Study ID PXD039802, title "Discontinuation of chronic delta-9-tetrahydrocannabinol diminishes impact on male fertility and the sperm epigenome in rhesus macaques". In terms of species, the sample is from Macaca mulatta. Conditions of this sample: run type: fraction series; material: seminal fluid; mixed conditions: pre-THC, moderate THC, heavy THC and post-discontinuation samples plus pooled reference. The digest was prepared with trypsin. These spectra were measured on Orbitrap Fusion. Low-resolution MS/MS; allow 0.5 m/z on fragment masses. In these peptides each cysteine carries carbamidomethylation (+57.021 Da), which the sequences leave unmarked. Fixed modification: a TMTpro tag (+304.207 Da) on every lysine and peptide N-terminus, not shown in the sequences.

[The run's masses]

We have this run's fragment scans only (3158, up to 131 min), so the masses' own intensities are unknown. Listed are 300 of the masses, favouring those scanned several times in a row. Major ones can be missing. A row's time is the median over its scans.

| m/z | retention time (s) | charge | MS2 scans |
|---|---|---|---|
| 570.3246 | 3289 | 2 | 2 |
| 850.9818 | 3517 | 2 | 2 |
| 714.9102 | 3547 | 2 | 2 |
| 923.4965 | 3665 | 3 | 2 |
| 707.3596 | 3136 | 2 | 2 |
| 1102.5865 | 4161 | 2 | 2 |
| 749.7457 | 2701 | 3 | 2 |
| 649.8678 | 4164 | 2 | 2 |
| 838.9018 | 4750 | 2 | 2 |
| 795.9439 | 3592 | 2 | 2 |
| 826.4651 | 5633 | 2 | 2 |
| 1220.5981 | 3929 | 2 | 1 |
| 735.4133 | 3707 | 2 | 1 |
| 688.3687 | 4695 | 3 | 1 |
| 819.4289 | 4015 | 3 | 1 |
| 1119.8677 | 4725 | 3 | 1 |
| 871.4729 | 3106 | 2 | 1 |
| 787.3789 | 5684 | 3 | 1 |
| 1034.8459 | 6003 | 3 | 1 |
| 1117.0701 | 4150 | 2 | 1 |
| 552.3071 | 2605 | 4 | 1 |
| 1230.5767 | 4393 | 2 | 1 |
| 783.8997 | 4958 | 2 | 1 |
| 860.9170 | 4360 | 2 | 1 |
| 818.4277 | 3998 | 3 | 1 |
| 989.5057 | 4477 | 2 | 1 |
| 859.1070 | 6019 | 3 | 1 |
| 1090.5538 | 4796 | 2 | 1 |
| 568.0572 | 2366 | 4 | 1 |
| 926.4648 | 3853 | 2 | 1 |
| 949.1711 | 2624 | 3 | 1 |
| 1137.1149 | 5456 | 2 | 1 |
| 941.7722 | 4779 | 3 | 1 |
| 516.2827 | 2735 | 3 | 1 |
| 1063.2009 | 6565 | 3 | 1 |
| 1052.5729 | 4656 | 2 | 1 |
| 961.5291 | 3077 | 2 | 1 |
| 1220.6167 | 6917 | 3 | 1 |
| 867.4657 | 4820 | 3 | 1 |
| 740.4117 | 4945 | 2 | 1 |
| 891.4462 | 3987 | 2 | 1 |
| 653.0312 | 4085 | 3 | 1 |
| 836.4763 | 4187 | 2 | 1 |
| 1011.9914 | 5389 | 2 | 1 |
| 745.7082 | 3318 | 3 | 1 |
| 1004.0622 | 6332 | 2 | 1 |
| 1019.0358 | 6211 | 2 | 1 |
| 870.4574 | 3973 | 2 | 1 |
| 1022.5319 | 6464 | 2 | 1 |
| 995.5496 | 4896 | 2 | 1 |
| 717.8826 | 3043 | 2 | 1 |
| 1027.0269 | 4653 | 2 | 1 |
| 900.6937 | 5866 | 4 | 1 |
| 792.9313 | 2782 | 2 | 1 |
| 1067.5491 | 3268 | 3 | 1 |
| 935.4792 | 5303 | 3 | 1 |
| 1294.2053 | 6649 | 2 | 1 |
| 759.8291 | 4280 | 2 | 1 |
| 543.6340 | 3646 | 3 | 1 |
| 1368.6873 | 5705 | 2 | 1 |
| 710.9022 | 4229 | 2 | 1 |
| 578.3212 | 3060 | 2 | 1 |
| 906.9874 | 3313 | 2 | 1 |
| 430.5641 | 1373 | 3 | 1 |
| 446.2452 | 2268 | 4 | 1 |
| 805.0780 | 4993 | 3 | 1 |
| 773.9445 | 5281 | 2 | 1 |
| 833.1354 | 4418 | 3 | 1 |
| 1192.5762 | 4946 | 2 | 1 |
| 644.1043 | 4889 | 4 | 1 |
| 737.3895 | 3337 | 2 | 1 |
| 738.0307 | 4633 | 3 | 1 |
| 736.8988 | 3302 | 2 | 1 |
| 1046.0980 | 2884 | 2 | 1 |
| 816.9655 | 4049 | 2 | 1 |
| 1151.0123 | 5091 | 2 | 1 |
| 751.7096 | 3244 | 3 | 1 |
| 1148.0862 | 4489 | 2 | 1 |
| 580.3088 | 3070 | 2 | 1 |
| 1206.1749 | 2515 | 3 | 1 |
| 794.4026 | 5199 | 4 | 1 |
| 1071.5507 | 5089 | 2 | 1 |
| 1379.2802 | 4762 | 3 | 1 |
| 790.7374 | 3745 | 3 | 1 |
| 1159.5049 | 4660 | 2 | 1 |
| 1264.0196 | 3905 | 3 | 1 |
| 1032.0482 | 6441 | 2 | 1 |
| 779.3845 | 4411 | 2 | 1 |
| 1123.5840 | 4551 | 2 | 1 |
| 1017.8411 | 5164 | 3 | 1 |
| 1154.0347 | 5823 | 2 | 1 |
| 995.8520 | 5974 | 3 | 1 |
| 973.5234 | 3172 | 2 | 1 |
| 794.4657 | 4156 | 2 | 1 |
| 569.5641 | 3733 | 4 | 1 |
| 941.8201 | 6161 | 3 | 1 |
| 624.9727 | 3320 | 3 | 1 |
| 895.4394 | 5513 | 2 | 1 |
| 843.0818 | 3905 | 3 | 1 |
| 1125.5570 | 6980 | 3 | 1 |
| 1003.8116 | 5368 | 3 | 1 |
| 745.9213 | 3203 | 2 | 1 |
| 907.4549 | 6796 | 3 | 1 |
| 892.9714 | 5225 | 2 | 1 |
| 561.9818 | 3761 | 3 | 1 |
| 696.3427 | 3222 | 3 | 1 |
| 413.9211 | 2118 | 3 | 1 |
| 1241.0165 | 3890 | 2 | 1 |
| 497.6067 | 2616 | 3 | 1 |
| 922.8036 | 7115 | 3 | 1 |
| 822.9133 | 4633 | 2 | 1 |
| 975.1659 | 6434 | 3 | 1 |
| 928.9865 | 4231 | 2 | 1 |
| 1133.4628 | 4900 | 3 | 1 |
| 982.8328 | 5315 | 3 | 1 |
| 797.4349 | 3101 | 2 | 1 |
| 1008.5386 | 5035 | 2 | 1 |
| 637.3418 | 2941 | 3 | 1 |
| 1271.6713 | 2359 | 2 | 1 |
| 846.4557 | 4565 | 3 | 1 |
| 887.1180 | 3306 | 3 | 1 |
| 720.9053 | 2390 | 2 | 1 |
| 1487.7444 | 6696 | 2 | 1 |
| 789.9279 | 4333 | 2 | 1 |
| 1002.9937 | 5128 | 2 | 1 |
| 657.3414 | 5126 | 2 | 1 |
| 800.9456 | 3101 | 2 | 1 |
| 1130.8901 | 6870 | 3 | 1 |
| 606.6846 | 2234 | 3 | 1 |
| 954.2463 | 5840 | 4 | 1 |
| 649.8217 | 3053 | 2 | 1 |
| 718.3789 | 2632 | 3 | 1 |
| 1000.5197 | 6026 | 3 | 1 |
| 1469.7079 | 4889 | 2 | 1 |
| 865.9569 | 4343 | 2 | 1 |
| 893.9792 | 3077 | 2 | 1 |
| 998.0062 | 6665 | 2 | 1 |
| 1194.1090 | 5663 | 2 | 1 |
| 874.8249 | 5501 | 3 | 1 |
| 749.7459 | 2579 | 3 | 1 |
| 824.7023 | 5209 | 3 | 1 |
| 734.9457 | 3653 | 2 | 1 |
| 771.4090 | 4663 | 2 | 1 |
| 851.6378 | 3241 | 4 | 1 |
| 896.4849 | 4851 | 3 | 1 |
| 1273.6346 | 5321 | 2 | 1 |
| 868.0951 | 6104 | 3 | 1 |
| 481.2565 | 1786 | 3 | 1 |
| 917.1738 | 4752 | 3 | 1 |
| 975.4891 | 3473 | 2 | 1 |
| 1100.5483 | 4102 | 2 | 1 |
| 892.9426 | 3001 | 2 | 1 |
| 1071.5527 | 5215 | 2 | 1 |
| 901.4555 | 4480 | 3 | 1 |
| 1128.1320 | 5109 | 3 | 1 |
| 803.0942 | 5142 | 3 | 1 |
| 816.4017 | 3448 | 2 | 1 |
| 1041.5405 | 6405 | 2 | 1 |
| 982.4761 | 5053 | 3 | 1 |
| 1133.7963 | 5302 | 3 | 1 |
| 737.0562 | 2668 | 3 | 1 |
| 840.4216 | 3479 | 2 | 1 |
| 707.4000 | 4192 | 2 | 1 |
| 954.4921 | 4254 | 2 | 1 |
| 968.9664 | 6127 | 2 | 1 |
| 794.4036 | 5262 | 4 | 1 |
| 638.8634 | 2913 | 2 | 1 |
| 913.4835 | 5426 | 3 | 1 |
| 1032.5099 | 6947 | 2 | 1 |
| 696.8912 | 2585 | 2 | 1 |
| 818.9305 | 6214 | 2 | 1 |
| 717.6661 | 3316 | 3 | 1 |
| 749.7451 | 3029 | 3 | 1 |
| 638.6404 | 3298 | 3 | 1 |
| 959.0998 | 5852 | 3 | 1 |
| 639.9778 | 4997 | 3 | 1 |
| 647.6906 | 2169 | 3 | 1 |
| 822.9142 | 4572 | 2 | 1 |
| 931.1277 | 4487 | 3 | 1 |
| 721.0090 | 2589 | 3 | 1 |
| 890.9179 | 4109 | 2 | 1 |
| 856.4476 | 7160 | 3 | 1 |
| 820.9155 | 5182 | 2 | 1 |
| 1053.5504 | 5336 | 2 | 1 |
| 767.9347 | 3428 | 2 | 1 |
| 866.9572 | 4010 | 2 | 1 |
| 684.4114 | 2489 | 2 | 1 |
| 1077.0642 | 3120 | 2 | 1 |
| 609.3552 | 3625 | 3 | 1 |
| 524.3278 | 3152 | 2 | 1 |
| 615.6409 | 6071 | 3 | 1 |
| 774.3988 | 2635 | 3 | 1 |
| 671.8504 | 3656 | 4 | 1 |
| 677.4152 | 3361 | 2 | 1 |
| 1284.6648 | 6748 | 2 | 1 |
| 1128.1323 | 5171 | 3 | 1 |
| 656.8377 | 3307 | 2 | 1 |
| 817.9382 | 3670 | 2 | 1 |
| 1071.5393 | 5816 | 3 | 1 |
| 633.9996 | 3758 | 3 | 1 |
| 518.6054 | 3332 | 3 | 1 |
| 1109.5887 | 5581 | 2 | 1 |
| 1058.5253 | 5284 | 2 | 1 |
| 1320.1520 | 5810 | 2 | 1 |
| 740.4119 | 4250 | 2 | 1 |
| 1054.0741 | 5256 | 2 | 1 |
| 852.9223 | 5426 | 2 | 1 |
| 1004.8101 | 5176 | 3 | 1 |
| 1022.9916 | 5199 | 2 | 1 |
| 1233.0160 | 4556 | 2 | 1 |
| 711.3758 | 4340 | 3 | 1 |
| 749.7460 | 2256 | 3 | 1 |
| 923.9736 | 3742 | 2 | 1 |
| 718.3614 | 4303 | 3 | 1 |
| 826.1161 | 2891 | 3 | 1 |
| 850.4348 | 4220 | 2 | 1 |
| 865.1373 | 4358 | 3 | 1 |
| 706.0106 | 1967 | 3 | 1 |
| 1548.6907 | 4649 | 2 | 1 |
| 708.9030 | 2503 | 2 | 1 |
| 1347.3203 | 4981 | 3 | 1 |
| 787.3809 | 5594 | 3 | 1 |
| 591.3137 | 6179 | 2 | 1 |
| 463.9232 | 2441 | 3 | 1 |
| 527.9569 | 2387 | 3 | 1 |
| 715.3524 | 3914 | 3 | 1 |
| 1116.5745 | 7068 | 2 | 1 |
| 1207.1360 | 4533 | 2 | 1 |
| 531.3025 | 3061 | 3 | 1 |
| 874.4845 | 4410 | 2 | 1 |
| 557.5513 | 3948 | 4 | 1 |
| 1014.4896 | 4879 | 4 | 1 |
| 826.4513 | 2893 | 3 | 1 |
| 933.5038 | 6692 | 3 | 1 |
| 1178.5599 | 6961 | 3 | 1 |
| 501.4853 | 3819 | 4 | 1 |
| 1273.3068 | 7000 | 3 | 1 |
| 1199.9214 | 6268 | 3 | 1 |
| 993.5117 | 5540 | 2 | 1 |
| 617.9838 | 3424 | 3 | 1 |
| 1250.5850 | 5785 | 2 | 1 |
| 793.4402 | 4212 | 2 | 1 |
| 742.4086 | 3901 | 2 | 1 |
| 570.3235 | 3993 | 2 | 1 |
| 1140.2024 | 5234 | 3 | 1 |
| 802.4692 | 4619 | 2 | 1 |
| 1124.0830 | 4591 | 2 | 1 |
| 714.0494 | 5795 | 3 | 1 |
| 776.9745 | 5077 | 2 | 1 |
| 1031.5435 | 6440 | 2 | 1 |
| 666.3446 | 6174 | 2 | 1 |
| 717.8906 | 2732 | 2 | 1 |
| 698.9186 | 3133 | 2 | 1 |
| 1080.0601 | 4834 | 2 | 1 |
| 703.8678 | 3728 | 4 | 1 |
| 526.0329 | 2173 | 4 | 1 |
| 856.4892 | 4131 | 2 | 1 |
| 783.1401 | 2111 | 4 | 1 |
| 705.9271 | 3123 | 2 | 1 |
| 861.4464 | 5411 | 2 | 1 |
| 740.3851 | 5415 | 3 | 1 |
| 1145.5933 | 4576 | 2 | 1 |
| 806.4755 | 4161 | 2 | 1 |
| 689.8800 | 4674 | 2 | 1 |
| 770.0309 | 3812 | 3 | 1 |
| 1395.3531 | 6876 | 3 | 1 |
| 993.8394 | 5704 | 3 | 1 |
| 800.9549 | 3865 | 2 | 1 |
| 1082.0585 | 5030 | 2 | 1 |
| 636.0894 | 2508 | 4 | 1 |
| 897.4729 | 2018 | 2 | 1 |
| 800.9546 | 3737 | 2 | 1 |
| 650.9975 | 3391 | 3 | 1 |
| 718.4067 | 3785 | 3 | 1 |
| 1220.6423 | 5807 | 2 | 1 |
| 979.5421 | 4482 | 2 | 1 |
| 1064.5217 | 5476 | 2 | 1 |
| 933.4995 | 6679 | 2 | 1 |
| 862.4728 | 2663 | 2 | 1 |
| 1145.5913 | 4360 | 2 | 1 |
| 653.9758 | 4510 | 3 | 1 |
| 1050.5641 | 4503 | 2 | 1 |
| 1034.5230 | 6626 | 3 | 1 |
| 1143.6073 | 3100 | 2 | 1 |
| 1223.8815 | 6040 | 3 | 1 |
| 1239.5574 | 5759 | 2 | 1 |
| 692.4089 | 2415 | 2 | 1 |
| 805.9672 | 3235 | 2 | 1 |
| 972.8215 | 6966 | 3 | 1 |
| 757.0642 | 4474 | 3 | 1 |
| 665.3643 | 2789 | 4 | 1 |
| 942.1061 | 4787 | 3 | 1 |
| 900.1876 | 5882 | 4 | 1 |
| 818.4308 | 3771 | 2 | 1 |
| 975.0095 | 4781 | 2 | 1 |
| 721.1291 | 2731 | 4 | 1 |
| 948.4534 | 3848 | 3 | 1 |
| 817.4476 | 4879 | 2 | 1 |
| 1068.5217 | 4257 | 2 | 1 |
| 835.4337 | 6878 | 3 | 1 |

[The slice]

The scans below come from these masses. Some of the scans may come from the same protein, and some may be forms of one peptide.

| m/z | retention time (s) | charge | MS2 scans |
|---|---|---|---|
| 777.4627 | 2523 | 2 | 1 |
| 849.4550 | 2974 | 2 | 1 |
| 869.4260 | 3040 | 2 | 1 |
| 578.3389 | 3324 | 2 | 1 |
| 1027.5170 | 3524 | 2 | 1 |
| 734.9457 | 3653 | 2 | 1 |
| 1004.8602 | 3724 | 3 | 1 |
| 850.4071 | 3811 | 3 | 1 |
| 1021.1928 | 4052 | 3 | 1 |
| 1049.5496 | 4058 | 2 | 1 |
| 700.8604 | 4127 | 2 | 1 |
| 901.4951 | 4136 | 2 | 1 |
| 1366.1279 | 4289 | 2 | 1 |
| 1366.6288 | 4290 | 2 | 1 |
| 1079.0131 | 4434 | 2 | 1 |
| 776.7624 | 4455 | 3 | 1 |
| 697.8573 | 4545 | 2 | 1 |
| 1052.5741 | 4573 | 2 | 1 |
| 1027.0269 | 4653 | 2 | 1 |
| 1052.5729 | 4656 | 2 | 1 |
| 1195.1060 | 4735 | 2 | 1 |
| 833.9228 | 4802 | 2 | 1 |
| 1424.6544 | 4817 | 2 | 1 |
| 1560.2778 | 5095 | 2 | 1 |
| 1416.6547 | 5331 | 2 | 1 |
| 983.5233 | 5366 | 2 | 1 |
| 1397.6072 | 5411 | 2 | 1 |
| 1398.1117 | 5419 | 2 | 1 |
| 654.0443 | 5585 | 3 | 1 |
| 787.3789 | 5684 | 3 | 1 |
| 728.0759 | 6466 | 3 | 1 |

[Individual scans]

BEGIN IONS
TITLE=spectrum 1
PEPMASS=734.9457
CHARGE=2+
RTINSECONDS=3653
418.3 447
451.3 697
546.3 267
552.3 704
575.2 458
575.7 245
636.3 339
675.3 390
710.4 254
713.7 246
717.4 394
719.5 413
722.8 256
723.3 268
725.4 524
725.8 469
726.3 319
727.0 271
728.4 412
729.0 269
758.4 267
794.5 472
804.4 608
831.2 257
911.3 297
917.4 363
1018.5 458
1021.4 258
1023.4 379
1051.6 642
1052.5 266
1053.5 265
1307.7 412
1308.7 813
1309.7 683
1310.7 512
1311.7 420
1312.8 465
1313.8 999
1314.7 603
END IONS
Proposed sequence: LQEEITK, very high
Peak identities:
| m/z | ion |
|---|---|
| 552.3 | y2 |
| 451.3 | y1 |
| 1051.6 | y6 |
| 804.4 | b4 |
| 794.5 | y4 |
| 725.8 | parent-H2O 2+ |
| 1018.5 | b6 |
| 418.3 | b1 |
| 675.3 | b3 |
| 917.4 | b5 |
| 546.3 | b2 |
| 1052.5 | y6 isotope |

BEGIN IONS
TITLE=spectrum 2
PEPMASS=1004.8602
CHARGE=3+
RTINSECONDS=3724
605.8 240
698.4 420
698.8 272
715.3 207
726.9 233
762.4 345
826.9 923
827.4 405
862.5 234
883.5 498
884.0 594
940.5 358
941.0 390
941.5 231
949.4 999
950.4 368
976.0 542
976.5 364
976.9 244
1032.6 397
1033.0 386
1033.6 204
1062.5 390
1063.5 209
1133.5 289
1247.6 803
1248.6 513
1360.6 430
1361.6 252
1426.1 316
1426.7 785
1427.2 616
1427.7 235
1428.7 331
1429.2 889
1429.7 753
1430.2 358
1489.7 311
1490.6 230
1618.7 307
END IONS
Proposed sequence: KGCQQGQGAEINAISENTETLR, high
Peak identities:
| m/z | ion |
|---|---|
| 949.4 | y8 |
| 826.9 | b10 2+ |
| 1247.6 | y11 |
| 884.0 | b11 2+ |
| 976.0 | b13 2+ |
| 1248.6 | y11 isotope |
| 1360.6 | y12 |
| 698.4 | b7 2+ |
| 1032.6 | b14 2+ |
| 1062.5 | y9 |
| 941.0 | b12 2+ |
| 950.4 | y8 isotope |
| 762.4 | b9 2+ |
| 1489.7 | y13 |
| 1133.5 | y10 |
| 1361.6 | y12 isotope |
| 605.8 | b5 2+ |
| 862.5 | y7 |
| 726.9 | b8 2+ |
| 1490.6 | y13 isotope |
| 1063.5 | y9 isotope |
| 715.3 | y6-H2O |

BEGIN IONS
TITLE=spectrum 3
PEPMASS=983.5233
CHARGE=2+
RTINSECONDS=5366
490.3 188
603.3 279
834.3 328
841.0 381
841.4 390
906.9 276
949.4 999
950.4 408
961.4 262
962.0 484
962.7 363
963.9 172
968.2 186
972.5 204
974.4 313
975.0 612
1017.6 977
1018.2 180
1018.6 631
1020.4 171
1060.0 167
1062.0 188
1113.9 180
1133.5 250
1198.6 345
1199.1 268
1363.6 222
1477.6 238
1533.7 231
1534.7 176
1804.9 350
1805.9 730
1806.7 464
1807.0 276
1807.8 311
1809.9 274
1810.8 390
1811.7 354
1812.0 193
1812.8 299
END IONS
Proposed sequence: GAGTNEDALTEILTTR, high
Peak identities:
| m/z | ion |
|---|---|
| 949.4 | b7 |
| 1017.6 | y9 |
| 950.4 | b7 isotope |
| 834.3 | b6 |
| 974.4 | parent-H2O 2+ |
| 603.3 | y5 |
| 1133.5 | b9 |
| 1533.7 | y14 |
| 1363.6 | b11 |
| 490.3 | y4 or b3 |
| 1534.7 | y14 isotope |
| 1020.4 | b8 |

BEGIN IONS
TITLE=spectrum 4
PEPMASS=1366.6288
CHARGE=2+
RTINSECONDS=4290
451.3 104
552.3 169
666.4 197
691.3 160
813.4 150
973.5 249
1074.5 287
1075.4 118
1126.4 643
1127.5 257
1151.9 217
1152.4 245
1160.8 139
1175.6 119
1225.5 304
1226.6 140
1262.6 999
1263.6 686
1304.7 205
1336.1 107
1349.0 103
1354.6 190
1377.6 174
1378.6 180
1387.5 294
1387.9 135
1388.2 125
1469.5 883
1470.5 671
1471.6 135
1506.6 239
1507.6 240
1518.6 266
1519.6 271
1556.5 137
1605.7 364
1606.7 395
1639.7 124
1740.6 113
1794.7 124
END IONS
Proposed sequence: SLGECCDVEDSTTCFNTK picked at isotope +1, very high
Peak identities:
| m/z | ion |
|---|---|
| 1262.6 | y8 |
| 1469.5 | b10 |
| 1263.6 | y8 isotope |
| 1470.5 | b10 isotope |
| 1126.4 | b7 |
| 1606.7 | y11 isotope |
| 1605.7 | y11 |
| 1225.5 | b8 |
| 1074.5 | y6 |
| 1127.5 | b7 isotope |
| 973.5 | y5 |
| 1507.6 | y10 isotope |
| 1506.6 | y10 |
| 666.4 | y3 |
| 1354.6 | b9 |
| 1378.6 | y9 isotope |
| 1377.6 | y9 |
| 552.3 | y2 |
| 691.3 | b4 |
| 813.4 | y4 |
| 1226.6 | b8 isotope |
| 1556.5 | b11 |
| 1639.7 | b12-H2O |
| 1175.6 | y7 |
| 1075.4 | y6 isotope |
| 1740.6 | b13-H2O |
| 451.3 | y1 |

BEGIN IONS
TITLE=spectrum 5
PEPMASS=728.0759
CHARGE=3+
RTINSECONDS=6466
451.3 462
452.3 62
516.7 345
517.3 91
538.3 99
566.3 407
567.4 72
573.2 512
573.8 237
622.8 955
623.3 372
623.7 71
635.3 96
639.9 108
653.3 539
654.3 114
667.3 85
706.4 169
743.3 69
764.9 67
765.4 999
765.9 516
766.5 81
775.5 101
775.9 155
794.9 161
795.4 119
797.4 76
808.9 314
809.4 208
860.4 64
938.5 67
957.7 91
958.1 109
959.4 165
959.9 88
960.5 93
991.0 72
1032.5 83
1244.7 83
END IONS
Proposed sequence: DLADELALVDVASDK, high
Peak identities:
| m/z | ion |
|---|---|
| 765.4 | b12 2+ |
| 622.8 | b9 2+ |
| 653.3 | y3 |
| 573.2 | b8 2+ |
| 451.3 | y1 |
| 566.3 | y2 |
| 516.7 | b7 2+ |
| 808.9 | b13 2+ |
| 706.4 | y4-H2O |
| 654.3 | y3 isotope |
| 635.3 | y3-H2O |
| 1244.7 | b9 |
| 1032.5 | b7 |
| 567.4 | y2 isotope |
| 938.5 | y6 |
| 452.3 | y1 isotope |

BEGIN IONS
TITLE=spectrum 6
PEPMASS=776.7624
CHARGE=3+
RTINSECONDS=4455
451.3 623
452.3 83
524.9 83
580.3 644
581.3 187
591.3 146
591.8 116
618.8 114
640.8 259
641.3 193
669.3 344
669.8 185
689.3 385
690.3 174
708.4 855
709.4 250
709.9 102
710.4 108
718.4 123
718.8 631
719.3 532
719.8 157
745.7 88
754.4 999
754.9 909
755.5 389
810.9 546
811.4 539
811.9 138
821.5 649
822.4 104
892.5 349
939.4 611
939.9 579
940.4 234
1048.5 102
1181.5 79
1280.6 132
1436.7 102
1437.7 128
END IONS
Proposed sequence: VYQNENEVGVAIQEK, very high
Peak identities:
| m/z | ion |
|---|---|
| 754.4 | b11 2+ |
| 708.4 | y3 |
| 821.5 | y4 |
| 580.3 | y2 |
| 718.8 | b10 2+ |
| 451.3 | y1 |
| 939.4 | b14 2+ |
| 810.9 | b12 2+ |
| 892.5 | y5 |
| 669.3 | b9 2+ |
| 640.8 | b8 2+ |
| 709.4 | y3 isotope |
| 581.3 | y2 isotope |
| 591.3 | b7 2+ |
| 1280.6 | b8 |
| 822.4 | y4 isotope |
| 709.9 | b10-H2O 2+ |
| 1436.7 | b10 |
| 1048.5 | y7 |
| 524.9 | y7 2+ |
| 452.3 | y1 isotope |
| 1181.5 | b7 |

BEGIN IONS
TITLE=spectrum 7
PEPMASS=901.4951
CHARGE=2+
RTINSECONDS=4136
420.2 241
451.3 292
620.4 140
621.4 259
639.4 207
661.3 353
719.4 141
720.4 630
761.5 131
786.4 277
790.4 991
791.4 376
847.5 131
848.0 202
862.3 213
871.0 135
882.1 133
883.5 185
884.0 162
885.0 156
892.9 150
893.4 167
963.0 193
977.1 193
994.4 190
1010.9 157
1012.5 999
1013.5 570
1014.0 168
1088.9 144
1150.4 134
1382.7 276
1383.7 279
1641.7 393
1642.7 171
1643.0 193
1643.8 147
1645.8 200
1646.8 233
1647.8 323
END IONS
Proposed sequence: DLQEPEFSTK, very high
Peak identities:
| m/z | ion |
|---|---|
| 1012.5 | y6 |
| 790.4 | b4 |
| 1013.5 | y6 isotope |
| 791.4 | b4 isotope |
| 661.3 | b3 |
| 451.3 | y1 |
| 1383.7 | y9 isotope |
| 786.4 | y4 |
| 1382.7 | y9 |
| 621.4 | y3-H2O |
| 420.2 | b1 |
| 639.4 | y3 |

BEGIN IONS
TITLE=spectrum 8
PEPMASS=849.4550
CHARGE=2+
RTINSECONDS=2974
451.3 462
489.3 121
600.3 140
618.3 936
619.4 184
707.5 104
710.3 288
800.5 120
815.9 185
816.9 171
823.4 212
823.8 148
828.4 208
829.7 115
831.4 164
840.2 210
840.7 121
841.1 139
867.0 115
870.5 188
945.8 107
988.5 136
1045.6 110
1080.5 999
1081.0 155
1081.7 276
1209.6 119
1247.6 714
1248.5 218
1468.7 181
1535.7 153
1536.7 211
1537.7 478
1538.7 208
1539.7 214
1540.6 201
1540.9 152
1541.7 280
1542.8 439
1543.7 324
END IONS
Proposed sequence: PSEPICGSDK, very high
Peak identities:
| m/z | ion |
|---|---|
| 1080.5 | y7 |
| 618.3 | b3 |
| 1247.6 | b9 |
| 451.3 | y1 |
| 710.3 | y4 |
| 1248.5 | b9 isotope |
| 828.4 | b5 |
| 870.5 | y5 |
| 619.4 | b3 isotope |
| 600.3 | b3-H2O |
| 988.5 | b6 |
| 489.3 | b2 |
| 840.7 | parent-H2O 2+ |
| 1209.6 | y8 |
| 1045.6 | b7 |

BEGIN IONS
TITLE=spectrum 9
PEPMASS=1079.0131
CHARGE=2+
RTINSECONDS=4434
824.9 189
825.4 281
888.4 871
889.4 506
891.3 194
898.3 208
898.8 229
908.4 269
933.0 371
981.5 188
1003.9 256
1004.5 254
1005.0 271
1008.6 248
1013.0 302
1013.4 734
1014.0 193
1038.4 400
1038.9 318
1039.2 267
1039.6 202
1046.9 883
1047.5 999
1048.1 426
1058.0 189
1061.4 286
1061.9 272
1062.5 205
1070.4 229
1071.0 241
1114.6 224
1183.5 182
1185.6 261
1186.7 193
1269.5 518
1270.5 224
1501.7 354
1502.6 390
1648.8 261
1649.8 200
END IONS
Proposed sequence: FHLGEPEASTQFM[Oxidation]TQN, moderate
Peak identities:
| m/z | ion |
|---|---|
| 888.4 | b5 |
| 1269.5 | y11 |
| 889.4 | b5 isotope |
| 1502.6 | b11 isotope |
| 1501.7 | b11 |
| 1013.0 | b15 2+ |
| 1648.8 | b12 |
| 1185.6 | b8 |
| 1114.6 | b7 |
| 1270.5 | y11 isotope |
| 1649.8 | b12 isotope |
| 1186.7 | b8 isotope |
| 824.9 | b12 2+ |

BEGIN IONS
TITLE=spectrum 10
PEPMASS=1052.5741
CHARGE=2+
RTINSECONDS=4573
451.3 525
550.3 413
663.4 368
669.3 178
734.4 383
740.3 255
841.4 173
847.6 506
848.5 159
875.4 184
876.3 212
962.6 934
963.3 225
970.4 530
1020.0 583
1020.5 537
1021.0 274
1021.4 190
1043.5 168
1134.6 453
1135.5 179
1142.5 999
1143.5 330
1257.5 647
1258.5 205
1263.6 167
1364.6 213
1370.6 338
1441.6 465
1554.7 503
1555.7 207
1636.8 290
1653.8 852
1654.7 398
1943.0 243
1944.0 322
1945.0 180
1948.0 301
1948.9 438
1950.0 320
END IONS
Proposed sequence: YNSATEGN[Deamidated]DIALVK, very high
Peak identities:
| m/z | ion |
|---|---|
| 1142.5 | b8 |
| 962.6 | y6 |
| 1653.8 | b13 |
| 1257.5 | b9 |
| 970.4 | b6 |
| 451.3 | y1 |
| 847.6 | y5 |
| 1554.7 | b12 |
| 1441.6 | b11 |
| 1134.6 | y8 |
| 550.3 | y2 |
| 1654.7 | b13 isotope |
| 734.4 | y4 |
| 663.4 | y3 |
| 1370.6 | b10 |
| 1143.5 | b8 isotope |
| 1636.8 | y13 |
| 740.3 | b4 |
| 1364.6 | y10 |
| 1555.7 | b12 isotope |
| 1258.5 | b9 isotope |
| 1135.5 | y8 isotope |
| 669.3 | b3 |
| 841.4 | b5 |
| 1043.5 | parent-H2O 2+ |
| 1263.6 | y9 |
| 848.5 | y5 isotope |

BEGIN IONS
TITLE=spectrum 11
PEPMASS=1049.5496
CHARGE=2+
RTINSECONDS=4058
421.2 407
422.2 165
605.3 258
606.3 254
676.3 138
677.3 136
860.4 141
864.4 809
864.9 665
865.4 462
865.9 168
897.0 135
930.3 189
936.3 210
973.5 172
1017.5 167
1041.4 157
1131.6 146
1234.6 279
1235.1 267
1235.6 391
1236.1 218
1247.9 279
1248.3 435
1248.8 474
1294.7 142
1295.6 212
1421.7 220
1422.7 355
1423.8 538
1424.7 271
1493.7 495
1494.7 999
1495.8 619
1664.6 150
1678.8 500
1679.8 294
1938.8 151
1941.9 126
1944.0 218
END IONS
Proposed sequence: IQGQELSAYQAPSPPAH, very high
Peak identities:
| m/z | ion |
|---|---|
| 1493.7 | b11 |
| 421.2 | y4 |
| 1422.7 | b10 |
| 605.3 | y6 |
| 973.5 | b6 |
| 1131.6 | b8 |
| 1294.7 | b9 |
| 860.4 | b5 |
| 676.3 | y7 |

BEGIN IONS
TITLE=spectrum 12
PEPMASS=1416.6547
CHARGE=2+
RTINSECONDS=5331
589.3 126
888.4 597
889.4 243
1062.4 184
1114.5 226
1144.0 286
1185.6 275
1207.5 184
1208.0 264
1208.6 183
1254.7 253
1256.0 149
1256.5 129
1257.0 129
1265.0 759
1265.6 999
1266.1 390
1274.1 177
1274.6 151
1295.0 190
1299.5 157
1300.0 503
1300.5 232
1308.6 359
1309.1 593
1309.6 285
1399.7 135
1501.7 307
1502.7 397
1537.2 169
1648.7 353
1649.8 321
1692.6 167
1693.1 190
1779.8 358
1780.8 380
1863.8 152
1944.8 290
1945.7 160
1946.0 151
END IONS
Proposed sequence: FHLGEPEASTQFMTQNYQDSPT, very high
Peak identities:
| m/z | ion |
|---|---|
| 1265.0 | b19 2+ |
| 888.4 | b5 |
| 1309.1 | b20 2+ |
| 1780.8 | b13 isotope |
| 1779.8 | b13 |
| 1648.7 | b12 |
| 1649.8 | b12 isotope |
| 1501.7 | b11 |
| 1944.8 | y17 |
| 1185.6 | b8 |
| 1254.7 | b9-H2O |
| 889.4 | b5 isotope |
| 1114.5 | b7 |
| 1207.5 | b18 2+ |
| 1945.7 | y17 isotope |
| 1863.8 | b14-NH3 |
| 589.3 | b2 |

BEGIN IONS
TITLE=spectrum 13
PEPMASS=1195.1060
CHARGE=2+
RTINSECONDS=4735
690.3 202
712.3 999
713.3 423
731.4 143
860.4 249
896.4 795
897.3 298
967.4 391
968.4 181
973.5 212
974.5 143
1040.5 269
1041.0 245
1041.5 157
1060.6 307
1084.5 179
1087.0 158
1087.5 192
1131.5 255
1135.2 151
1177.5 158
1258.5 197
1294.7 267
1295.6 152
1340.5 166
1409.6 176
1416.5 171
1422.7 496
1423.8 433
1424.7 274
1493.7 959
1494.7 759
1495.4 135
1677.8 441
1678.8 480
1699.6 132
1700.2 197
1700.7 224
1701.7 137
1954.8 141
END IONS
Relative to scan 11, the neutral mass is about 291.11 Da heavier. Recurring here: scan 11's b5, b6, b8, b9, b10 and b11. Moved by the same mass: scan 11's y4 to 712.3 (y7 here), y6 to 896.4 (y9 here), y7 to 967.4 (y10 here).
Proposed sequence: IQGQELSAYQAPSPPAHSGF, very high
Peak identities:
| m/z | ion |
|---|---|
| 712.3 | y7 |
| 1493.7 | b11 |
| 896.4 | y9 |
| 1494.7 | b11 isotope |
| 1422.7 | b10 |
| 1678.8 | b13 isotope |
| 1677.8 | b13 |
| 1423.8 | b10 isotope |
| 713.3 | y7 isotope |
| 967.4 | y10 |
| 1060.6 | b7 |
| 897.3 | y9 isotope |
| 1040.5 | b17 2+ |
| 1294.7 | b9 |
| 1131.5 | b8 |
| 860.4 | b5 |
| 973.5 | b6 |
| 1258.5 | y12 |
| 968.4 | y10 isotope |
| 1416.5 | y14 |
| 1295.6 | b9 isotope |
| 731.4 | b4 |
| 974.5 | b6 isotope |
| 1954.8 | y19-NH3 |

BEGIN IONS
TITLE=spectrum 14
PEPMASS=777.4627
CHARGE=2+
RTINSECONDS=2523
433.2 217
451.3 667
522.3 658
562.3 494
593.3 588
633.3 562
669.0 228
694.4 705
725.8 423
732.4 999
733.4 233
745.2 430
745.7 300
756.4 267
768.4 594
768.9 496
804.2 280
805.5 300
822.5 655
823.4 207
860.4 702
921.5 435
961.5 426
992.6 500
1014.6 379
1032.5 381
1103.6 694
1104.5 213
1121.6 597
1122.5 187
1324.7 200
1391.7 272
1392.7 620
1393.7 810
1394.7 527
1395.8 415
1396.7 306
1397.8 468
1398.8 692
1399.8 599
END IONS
Proposed sequence: QEAVQTAAK, very high
Peak identities:
| m/z | ion |
|---|---|
| 732.4 | b4 |
| 694.4 | y4 |
| 860.4 | b5 |
| 1103.6 | b8 |
| 451.3 | y1 |
| 522.3 | y2 |
| 822.5 | y5 |
| 1121.6 | y8 |
| 768.4 | parent-H2O 2+ |
| 593.3 | y3 |
| 633.3 | b3 |
| 992.6 | y7 |
| 562.3 | b2 |
| 921.5 | y6 |
| 961.5 | b6 |
| 1032.5 | b7 |
| 733.4 | b4 isotope |
| 433.2 | b1 |
| 1104.5 | b8 isotope |
| 823.4 | y5 isotope |
| 1122.5 | y8 isotope |

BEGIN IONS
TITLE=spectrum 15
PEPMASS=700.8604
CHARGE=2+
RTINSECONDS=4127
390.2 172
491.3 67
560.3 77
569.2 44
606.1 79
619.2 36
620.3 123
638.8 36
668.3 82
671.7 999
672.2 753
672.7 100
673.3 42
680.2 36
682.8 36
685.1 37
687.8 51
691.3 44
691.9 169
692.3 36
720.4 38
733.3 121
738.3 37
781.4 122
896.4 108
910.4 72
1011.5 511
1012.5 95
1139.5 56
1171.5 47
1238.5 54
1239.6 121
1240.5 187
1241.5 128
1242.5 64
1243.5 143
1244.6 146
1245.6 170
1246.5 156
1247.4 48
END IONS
Proposed sequence: WELYDQSR, very high
Peak identities:
| m/z | ion |
|---|---|
| 1011.5 | b5 |
| 390.2 | y3 |
| 691.9 | parent-H2O 2+ |
| 620.3 | b2 |
| 781.4 | y6 |
| 733.3 | b3 |
| 896.4 | b4 |
| 1012.5 | b5 isotope |
| 668.3 | y5 |
| 910.4 | y7 |
| 491.3 | b1 |
| 1139.5 | b6 |

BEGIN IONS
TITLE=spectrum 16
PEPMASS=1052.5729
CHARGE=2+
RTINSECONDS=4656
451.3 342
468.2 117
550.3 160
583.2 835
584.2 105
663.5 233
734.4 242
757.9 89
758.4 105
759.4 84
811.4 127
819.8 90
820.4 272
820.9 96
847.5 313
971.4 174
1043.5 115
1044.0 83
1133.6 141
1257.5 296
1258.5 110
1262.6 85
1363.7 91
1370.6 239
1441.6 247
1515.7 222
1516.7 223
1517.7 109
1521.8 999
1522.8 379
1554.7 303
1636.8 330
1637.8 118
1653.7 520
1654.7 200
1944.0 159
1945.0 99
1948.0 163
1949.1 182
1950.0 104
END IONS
Same precursor as scan 10. A modification may sit on another residue here, which would move the fragments between the two sites. Shared peaks include that scan's b12, b13, y1, y2, y3, y4, y5 and y13.
Proposed sequence: YN[Deamidated]SATEGNDIALVK, very high
Peak identities:
| m/z | ion |
|---|---|
| 1521.8 | y12 |
| 583.2 | b2 |
| 1653.7 | b13 |
| 1522.8 | y12 isotope |
| 451.3 | y1 |
| 1636.8 | y13 |
| 847.5 | y5 |
| 1554.7 | b12 |
| 1257.5 | b9 |
| 1441.6 | b11 |
| 734.4 | y4 |
| 1370.6 | b10 |
| 663.5 | y3 |
| 1654.7 | b13 isotope |
| 971.4 | b6 |
| 550.3 | y2 |
| 1133.6 | y8 |
| 1637.8 | y13 isotope |
| 468.2 | b1 |
| 1043.5 | parent-H2O 2+ |
| 1258.5 | b9 isotope |
| 584.2 | b2 isotope |
| 1363.7 | y10 |
| 1262.6 | y9 |

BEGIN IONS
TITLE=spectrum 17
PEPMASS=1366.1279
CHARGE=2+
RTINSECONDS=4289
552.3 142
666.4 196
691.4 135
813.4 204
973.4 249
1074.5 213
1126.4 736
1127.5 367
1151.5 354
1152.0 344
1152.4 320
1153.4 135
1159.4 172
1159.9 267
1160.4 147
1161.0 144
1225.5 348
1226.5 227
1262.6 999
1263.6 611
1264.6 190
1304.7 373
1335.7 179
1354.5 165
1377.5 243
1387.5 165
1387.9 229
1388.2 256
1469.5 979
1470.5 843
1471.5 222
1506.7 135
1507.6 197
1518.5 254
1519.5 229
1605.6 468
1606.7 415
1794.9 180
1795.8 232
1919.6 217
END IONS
Proposed sequence: SLGECCDVEDSTTCFNTK, very high
Peak identities:
| m/z | ion |
|---|---|
| 1262.6 | y8 |
| 1469.5 | b10 |
| 1470.5 | b10 isotope |
| 1126.4 | b7 |
| 1263.6 | y8 isotope |
| 1605.6 | y11 |
| 1606.7 | y11 isotope |
| 1127.5 | b7 isotope |
| 1225.5 | b8 |
| 973.4 | y5 |
| 1377.5 | y9 |
| 1226.5 | b8 isotope |
| 1074.5 | y6 |
| 813.4 | y4 |
| 666.4 | y3 |
| 1354.5 | b9 |
| 552.3 | y2 |
| 691.4 | b4 |
| 1506.7 | y10 |

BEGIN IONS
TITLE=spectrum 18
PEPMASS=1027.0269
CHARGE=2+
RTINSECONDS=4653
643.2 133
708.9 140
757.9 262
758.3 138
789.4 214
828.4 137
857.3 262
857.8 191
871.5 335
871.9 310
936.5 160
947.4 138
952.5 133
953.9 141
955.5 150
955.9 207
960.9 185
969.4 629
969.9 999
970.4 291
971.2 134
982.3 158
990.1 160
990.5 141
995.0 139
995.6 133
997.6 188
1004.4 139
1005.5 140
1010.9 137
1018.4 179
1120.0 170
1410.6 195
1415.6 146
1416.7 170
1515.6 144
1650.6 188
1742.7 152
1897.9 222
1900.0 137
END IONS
Proposed sequence: VSAQVFQECGPPHPVP, moderate
Peak identities:
| m/z | ion |
|---|---|
| 969.9 | b15 2+ |
| 871.5 | b13 2+ |
| 789.4 | b5 |
| 1410.6 | b10 |
| 936.5 | b6 |
| 643.2 | y6 |

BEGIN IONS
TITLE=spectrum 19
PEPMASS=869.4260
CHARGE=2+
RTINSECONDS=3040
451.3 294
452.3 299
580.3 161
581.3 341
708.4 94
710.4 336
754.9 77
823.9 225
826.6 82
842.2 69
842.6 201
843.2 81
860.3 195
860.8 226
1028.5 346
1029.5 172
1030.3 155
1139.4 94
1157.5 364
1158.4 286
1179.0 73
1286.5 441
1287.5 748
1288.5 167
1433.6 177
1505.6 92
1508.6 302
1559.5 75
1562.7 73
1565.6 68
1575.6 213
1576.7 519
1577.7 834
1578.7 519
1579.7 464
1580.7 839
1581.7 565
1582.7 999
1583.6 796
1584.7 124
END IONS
Proposed sequence: FEECCQEK, very high
Peak identities:
| m/z | ion |
|---|---|
| 1287.5 | b7 |
| 1286.5 | y7 |
| 1157.5 | y6 |
| 1028.5 | y5 |
| 581.3 | b2 |
| 710.4 | b3 |
| 452.3 | b1 |
| 451.3 | y1 |
| 860.3 | parent-H2O 2+ |
| 1029.5 | y5 isotope |
| 1288.5 | b7 isotope |
| 580.3 | y2 |
| 708.4 | y3 |
| 1139.4 | y6-H2O |
| 842.2 | a4 |

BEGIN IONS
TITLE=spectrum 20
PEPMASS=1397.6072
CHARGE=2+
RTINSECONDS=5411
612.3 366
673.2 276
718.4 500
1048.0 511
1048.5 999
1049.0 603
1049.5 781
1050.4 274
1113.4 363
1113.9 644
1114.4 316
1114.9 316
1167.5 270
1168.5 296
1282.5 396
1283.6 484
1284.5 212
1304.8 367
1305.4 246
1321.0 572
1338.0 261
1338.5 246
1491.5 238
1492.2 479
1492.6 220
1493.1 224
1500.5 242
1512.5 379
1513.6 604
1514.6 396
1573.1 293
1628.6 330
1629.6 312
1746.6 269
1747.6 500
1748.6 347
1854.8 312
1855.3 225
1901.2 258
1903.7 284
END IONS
Proposed sequence: GSWGTVCDDYWDTNDANVVCR, low
Peak identities:
| m/z | ion |
|---|---|
| 1048.5 | y9 |
| 718.4 | y6 |
| 1282.5 | b9 |
| 1512.5 | y12 |
| 1167.5 | b8 |
| 1746.6 | b12 |

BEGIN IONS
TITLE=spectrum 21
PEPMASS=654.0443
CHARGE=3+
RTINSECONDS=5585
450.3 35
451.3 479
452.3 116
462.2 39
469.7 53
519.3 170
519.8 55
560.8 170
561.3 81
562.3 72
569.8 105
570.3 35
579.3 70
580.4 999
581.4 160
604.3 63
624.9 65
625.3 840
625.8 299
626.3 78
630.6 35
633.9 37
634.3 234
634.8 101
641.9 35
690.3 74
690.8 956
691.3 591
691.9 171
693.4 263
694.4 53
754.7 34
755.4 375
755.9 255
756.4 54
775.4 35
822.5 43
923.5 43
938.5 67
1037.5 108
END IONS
Proposed sequence: EVELYVTEIEK, high; FIETLETELEK, very low
Different peptides fit this precursor.
Peak identities, taking the likeliest candidate:
| m/z | ion |
|---|---|
| 580.4 | y2 |
| 690.8 | b9 2+ |
| 625.3 | b8-H2O 2+ |
| 451.3 | y1 |
| 755.4 | b10 2+ |
| 693.4 | y3 |
| 560.8 | b7-H2O 2+ |
| 519.3 | b6 2+ |
| 581.4 | y2 isotope |
| 452.3 | y1 isotope |
| 1037.5 | b6 |
| 569.8 | b7 2+ |
| 634.8 | b8 2+ |
| 938.5 | b5 |
| 469.7 | b5 2+ |
| 694.4 | y3 isotope |
| 822.5 | y4 |
| 923.5 | y5 |
| 462.2 | y5 2+ |
| 775.4 | b4 |

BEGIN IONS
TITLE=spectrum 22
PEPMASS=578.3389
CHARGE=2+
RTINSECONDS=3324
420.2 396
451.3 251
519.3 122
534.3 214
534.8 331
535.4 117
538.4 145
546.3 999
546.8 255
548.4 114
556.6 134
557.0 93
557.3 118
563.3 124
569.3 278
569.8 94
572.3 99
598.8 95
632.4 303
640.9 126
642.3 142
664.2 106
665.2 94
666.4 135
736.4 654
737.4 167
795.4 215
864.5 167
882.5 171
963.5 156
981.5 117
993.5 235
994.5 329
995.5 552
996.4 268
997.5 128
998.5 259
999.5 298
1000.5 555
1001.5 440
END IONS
Proposed sequence: DVIYSVR, very high
Peak identities:
| m/z | ion |
|---|---|
| 736.4 | y6 |
| 420.2 | b1 |
| 632.4 | b3 |
| 569.3 | parent-H2O 2+ |
| 795.4 | b4 |
| 882.5 | b5 |
| 737.4 | y6 isotope |
| 864.5 | b5-H2O |
| 963.5 | b6-H2O |
| 519.3 | b2 |
| 981.5 | b6 |

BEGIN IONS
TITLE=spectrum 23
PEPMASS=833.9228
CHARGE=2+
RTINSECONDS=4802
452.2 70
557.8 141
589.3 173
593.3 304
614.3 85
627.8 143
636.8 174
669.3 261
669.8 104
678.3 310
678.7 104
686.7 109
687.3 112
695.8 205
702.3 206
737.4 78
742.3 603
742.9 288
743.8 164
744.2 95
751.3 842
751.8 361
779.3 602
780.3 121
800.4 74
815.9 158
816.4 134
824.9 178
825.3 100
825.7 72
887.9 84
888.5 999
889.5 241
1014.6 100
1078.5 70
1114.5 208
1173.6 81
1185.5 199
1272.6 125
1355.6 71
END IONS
Relative to scan 12, the neutral mass is about 1165.46 Da lighter. Shared peaks include that scan's b2, b5, b7 and b8. Shifted by that mass: scan 12's y17 to 779.3 (y7 here).
Proposed sequence: FHLGEPEASTQF, very high
Peak identities:
| m/z | ion |
|---|---|
| 888.5 | b5 |
| 751.3 | b11 2+ |
| 779.3 | y7 |
| 593.3 | b8 2+ |
| 889.5 | b5 isotope |
| 1114.5 | b7 |
| 702.3 | b3 |
| 1185.5 | b8 |
| 824.9 | parent-H2O 2+ |
| 636.8 | b9 2+ |
| 589.3 | b2 |
| 557.8 | b7 2+ |
| 1272.6 | b9 |
| 780.3 | y7 isotope |
| 687.3 | b10 2+ |
| 1355.6 | b10-H2O |
| 452.2 | b1 |
| 1078.5 | y10 |

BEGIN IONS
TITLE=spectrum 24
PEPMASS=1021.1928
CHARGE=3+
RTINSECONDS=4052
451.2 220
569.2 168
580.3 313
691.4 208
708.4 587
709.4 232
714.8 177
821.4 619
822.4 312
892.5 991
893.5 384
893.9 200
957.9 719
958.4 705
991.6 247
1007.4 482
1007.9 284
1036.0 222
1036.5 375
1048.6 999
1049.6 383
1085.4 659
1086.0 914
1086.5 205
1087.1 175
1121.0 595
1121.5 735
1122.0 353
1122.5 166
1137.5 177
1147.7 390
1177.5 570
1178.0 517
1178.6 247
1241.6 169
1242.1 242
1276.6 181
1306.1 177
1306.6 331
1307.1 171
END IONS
Against scan 6, this peptide measures about 733.29 Da heavier. The peaks in common include scan 6's y1, y2, y3, y4, y5 and y7. Shifted by that mass, divided by the ion's charge: scan 6's b7 2+ to 957.9 (b13 2+ here), b8 2+ to 1007.4 (b14 2+ here), b9 2+ to 1036.0 (b15 2+ here), b10 2+ to 1085.4 (b16 2+ here), b11 2+ to 1121.5 (b17 2+ here).
Proposed sequence: HIDCAHVYQNENEVGVAIQEK, very high
Peak identities:
| m/z | ion |
|---|---|
| 1048.6 | y7 |
| 892.5 | y5 |
| 1121.5 | b17 2+ |
| 957.9 | b13 2+ |
| 1085.4 | b16 2+ |
| 821.4 | y4 |
| 708.4 | y3 |
| 1177.5 | b18 2+ |
| 1007.4 | b14 2+ |
| 1147.7 | y8 |
| 1049.6 | y7 isotope |
| 1306.6 | b20 2+ |
| 580.3 | y2 |
| 822.4 | y4 isotope |
| 991.6 | y6 |
| 1242.1 | b19 2+ |
| 709.4 | y3 isotope |
| 1036.0 | b15 2+ |
| 451.2 | y1 |
| 691.4 | y3-NH3 |
| 893.9 | b12 2+ |
| 1276.6 | y9 |
| 714.8 | b9 2+ |
| 1137.5 | b7 |
| 569.2 | b7 2+ |

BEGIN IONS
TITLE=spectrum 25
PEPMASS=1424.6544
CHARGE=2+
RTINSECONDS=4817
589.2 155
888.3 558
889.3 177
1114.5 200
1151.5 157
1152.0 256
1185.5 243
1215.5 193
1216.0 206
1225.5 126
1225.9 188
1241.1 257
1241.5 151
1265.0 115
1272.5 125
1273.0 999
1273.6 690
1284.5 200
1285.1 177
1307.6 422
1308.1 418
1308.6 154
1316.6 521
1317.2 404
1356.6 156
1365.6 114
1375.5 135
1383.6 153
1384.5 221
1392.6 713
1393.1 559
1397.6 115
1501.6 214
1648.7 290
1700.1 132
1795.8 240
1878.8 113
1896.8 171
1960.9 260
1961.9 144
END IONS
Against scan 12, this peptide measures about 16.00 Da heavier. The peaks in common include that scan's b2, b5, b7, b8, b11 and b12. Moved by the same mass, divided by the ion's charge: scan 12's b13 to 1795.8, b18 2+ to 1215.5, b19 2+ to 1273.0, y17 to 1960.9.
Proposed sequence: FHLGEPEASTQFM[Oxidation]TQNYQDSPT, very high
Peak identities:
| m/z | ion |
|---|---|
| 1273.0 | b19 2+ |
| 888.3 | b5 |
| 1316.6 | b20 2+ |
| 1648.7 | b12 |
| 1960.9 | y17 |
| 1185.5 | b8 |
| 1795.8 | b13 |
| 1501.6 | b11 |
| 1114.5 | b7 |
| 1215.5 | b18 2+ |
| 889.3 | b5 isotope |
| 1896.8 | b14 |
| 1151.5 | b17 2+ |
| 589.2 | b2 |
| 1961.9 | y17 isotope |
| 1272.5 | b9 |
| 1878.8 | b14-H2O |

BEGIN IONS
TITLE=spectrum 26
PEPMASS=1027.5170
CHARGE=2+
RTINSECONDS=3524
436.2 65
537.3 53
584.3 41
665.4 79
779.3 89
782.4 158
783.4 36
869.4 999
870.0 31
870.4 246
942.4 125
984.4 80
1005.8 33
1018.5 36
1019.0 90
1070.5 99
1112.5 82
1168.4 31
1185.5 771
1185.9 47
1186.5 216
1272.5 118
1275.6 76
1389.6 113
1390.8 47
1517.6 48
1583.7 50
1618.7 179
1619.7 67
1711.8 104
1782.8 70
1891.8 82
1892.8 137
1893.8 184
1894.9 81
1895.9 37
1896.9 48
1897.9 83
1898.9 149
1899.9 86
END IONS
Proposed sequence: MTQNYQDSPTLQAPR, very high
Peak identities:
| m/z | ion |
|---|---|
| 869.4 | y8 |
| 1185.5 | b7 |
| 1618.7 | y14 |
| 782.4 | y7 |
| 942.4 | b5 |
| 1272.5 | b8 |
| 1389.6 | y12 |
| 1711.8 | b12 |
| 1070.5 | b6 |
| 779.3 | b4 |
| 1112.5 | y10 |
| 984.4 | y9 |
| 665.4 | b3 |
| 1275.6 | y11 |
| 1782.8 | b13 |
| 1619.7 | y14 isotope |
| 436.2 | b1 |
| 537.3 | b2 |
| 1583.7 | b11 |
| 1517.6 | y13 |
| 1390.8 | y12 isotope |
| 584.3 | y5 |
| 783.4 | y7 isotope |
| 1018.5 | parent-H2O 2+ |
| 1168.4 | b7-NH3 |

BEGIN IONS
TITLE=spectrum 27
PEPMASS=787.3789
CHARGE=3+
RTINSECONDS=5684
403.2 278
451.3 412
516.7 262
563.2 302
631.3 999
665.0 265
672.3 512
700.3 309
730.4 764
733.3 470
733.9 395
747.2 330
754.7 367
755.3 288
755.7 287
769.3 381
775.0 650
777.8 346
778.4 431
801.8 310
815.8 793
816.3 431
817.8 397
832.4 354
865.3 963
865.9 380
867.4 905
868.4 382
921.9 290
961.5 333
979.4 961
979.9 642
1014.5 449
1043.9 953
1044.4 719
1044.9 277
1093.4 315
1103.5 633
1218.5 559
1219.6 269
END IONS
Proposed sequence: YGFCEAADQFHVLDEVR, very high
Peak identities:
| m/z | ion |
|---|---|
| 631.3 | y5 |
| 865.3 | b12 2+ |
| 979.4 | b14 2+ |
| 1043.9 | b15 2+ |
| 867.4 | y7 |
| 815.8 | b11 2+ |
| 730.4 | y6 |
| 1103.5 | b7 |
| 1218.5 | b8 |
| 672.3 | b3 |
| 1014.5 | y8 |
| 868.4 | y7 isotope |
| 832.4 | b4 |
| 961.5 | b5 |
| 747.2 | b10 2+ |
| 1093.4 | b16 2+ |
| 700.3 | y12 2+ |
| 921.9 | b13 2+ |
| 403.2 | y3 |
| 1219.6 | b8 isotope |
| 665.0 | y11 2+ or b9-H2O 2+ |
| 516.7 | b6 2+ |

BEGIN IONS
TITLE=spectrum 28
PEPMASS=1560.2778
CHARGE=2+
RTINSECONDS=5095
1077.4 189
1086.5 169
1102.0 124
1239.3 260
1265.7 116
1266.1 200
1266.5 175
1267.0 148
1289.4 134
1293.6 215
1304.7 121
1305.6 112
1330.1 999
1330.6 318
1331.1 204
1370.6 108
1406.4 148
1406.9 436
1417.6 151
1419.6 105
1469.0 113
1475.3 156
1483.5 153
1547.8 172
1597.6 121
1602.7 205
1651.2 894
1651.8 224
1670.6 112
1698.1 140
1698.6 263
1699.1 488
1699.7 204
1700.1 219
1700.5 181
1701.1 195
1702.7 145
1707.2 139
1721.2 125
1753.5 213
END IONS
Proposed sequence: EIETYHNLLEGGQEDFESSGAGK picked at isotope +1, high
Peak identities:
| m/z | ion |
|---|---|
| 1330.6 | y10 |
| 1077.4 | b6 |
| 1086.5 | y8 |
| 1417.6 | b9 |
| 1304.7 | b8 |
| 1305.6 | b8 isotope |

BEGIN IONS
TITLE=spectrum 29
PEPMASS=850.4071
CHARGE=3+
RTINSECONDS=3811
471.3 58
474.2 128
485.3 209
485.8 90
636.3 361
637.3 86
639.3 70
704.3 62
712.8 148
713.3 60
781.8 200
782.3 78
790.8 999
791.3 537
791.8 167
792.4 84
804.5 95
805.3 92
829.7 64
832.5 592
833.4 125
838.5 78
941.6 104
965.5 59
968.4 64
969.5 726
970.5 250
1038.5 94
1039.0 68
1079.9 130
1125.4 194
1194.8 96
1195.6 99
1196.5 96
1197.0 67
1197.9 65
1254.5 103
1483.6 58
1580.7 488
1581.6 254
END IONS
Proposed sequence: SPFPVHPGTAECCTTEGLER, very high
Peak identities:
| m/z | ion |
|---|---|
| 790.8 | y14 2+ |
| 969.5 | b6 |
| 832.5 | b5 |
| 1580.7 | y14 |
| 636.3 | b3 |
| 1581.6 | y14 isotope |
| 970.5 | b6 isotope |
| 485.3 | b6 2+ |
| 781.8 | y14-H2O 2+ |
| 1125.4 | y9 |
| 712.8 | b11 2+ |
| 1079.9 | y19 2+ |
| 474.2 | y4 |
| 833.4 | b5 isotope |
| 941.6 | a6 |
| 1254.5 | y10 |
| 804.5 | a5 |
| 1038.5 | b16 2+ |
| 805.3 | y7 |
| 637.3 | b3 isotope |
| 639.3 | b10-H2O 2+ |
| 704.3 | y6 |
| 965.5 | y8 |
| 471.3 | b2-H2O |
| 1483.6 | y13 |

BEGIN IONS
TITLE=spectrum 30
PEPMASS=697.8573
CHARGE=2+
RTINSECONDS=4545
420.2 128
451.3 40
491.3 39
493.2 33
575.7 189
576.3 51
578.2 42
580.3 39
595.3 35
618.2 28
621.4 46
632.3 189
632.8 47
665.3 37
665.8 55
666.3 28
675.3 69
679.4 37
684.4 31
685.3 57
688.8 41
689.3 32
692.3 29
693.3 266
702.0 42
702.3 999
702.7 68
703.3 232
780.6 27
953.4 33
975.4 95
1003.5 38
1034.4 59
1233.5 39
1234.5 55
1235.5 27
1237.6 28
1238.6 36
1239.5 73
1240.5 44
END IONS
Proposed sequence: DASDPLMWR, very high
Peak identities:
| m/z | ion |
|---|---|
| 702.3 | y5 |
| 693.3 | b4 |
| 420.2 | b1 |
| 975.4 | y8 |
| 675.3 | b4-H2O |
| 1034.4 | b7 |
| 685.3 | y5-NH3 |
| 578.2 | b3 |
| 688.8 | parent-H2O 2+ |
| 491.3 | b2 |
| 665.3 | a4 |

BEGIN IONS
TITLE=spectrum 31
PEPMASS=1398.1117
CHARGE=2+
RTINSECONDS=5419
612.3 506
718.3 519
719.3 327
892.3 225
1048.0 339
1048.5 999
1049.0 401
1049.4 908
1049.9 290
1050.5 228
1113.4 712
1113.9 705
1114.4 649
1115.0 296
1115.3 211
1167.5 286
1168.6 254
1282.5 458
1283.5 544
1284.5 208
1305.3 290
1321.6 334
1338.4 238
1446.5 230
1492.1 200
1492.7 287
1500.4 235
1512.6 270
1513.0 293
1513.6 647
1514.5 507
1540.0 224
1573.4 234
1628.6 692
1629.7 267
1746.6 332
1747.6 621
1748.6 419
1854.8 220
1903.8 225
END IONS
Proposed sequence: GSWGTVCDDYWDTNDANVVCR picked at isotope +1, very low; GSWGTVCDDYWDTN[Deamidated]DANVVCR, very low; GSWGTVCDDYWDTNDAN[Deamidated]VVCR, very low
Peak identities, taking the likeliest candidate:
| m/z | ion |
|---|---|
| 1048.5 | y9 |
| 718.3 | y6 |
| 1282.5 | b9 |
| 1746.6 | b12 |
| 1167.5 | b8 |
| 1512.6 | y12 |
| 1168.6 | b8 isotope |
| 892.3 | b6 |

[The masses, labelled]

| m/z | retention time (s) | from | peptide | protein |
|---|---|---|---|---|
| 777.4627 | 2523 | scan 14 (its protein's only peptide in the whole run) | QEAVQTAAK | DNPEP (rests on one peptide) |
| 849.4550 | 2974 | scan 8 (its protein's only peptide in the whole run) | PSEPICGSDK | SPINK8 (rests on one peptide) |
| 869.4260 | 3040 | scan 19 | FEECCQEK | Vitamin D-binding protein (F6WR51) |
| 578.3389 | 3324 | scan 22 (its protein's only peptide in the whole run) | DVIYSVR | PRSS50 (rests on one peptide) |
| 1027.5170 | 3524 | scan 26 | MTQNYQDSPTLQAPR | PEBP4 |
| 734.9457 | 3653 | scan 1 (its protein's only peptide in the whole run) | LQEEITK | USP14 (rests on one peptide) |
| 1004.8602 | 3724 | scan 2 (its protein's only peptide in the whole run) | KGCQQGQGAEINAISENTETLR | THBS2 (rests on one peptide) |
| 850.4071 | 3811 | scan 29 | SPFPVHPGTAECCTTEGLER | Vitamin D-binding protein (F6WR51) |
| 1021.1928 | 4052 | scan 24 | HIDCAHVYQNENEVGVAIQEK | aldose reductase (A0A8J8XER5) |
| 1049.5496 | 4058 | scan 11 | IQGQELSAYQAPSPPAH | PEBP4 |
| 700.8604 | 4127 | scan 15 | WELYDQSR | SGSH |
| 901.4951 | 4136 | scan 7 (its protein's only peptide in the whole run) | DLQEPEFSTK | HNMT (rests on one peptide) |
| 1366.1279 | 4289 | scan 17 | SLGECCDVEDSTTCFNTK | Vitamin D-binding protein (F6WR51) |
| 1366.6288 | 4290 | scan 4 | SLGECCDVEDSTTCFNTK picked at isotope +1 | Vitamin D-binding protein (F6WR51) |
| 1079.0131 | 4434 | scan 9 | FHLGEPEASTQFM[Oxidation]TQN (uncertain) | PEBP4, if the peptide is right |
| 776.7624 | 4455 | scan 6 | VYQNENEVGVAIQEK | aldose reductase (A0A8J8XER5) |
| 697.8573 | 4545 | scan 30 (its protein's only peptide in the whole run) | DASDPLMWR | TMPRSS12 (rests on one peptide) |
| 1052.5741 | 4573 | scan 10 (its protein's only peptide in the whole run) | YNSATEGN[Deamidated]DIALVK | ACR (rests on one peptide) |
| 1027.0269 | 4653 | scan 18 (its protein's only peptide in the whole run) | VSAQVFQECGPPHPVP (uncertain) | GPC2, if the peptide is right (rests on one peptide) |
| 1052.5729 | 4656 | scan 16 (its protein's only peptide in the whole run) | YN[Deamidated]SATEGNDIALVK | ACR (rests on one peptide) |
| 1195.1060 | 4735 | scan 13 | IQGQELSAYQAPSPPAHSGF | PEBP4 |
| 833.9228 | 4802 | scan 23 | FHLGEPEASTQF | PEBP4 |
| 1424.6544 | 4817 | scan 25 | FHLGEPEASTQFM[Oxidation]TQNYQDSPT | PEBP4 |
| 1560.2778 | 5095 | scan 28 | EIETYHNLLEGGQEDFESSGAGK picked at isotope +1 | KRT9 of Homo sapiens (or a close relative), a contaminant |
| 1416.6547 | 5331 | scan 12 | FHLGEPEASTQFMTQNYQDSPT | PEBP4 |
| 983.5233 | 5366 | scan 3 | GAGTNEDALTEILTTR | ANXA3 |
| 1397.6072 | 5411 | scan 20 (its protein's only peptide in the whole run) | GSWGTVCDDYWDTNDANVVCR (uncertain) | SRCR domain-containing protein (F7HB63), if the peptide is right (rests on one peptide) |
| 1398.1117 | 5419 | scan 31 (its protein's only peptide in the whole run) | GSWGTVCDDYWDTNDANVVCR picked at isotope +1 (only a guess) | SRCR domain-containing protein (F7HB63), if the peptide is right (rests on one peptide) |
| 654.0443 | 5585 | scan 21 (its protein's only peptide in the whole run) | EVELYVTEIEK | Proteasome subunit alpha type (G7NKI2) (rests on one peptide) |
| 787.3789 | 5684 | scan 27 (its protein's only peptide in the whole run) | YGFCEAADQFHVLDEVR | C8G (rests on one peptide) |
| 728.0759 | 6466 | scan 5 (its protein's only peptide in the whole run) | DLADELALVDVASDK | LDHC (rests on one peptide) |

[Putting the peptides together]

- Scans 4, 17, 19 and 29: 3 peptides of Vitamin D-binding protein (GC, F6WR51). These scans cover residues 116-135, 312-319 and 387-404 of its 509 residues.
- Scans 6 and 24: 2 peptides of aldose reductase (EGK_14153, A0A8J8XER5). These scans cover residues 42-62 of its 316 residues.
- Scans 11, 12, 13, 23, 25 and 26: 5 peptides of Phosphatidylethanolamine binding protein 4 (PEBP4, F6S0N0). These scans cover residues 128-147 and 184-210 of its 223 residues. Scan 9 may belong here too.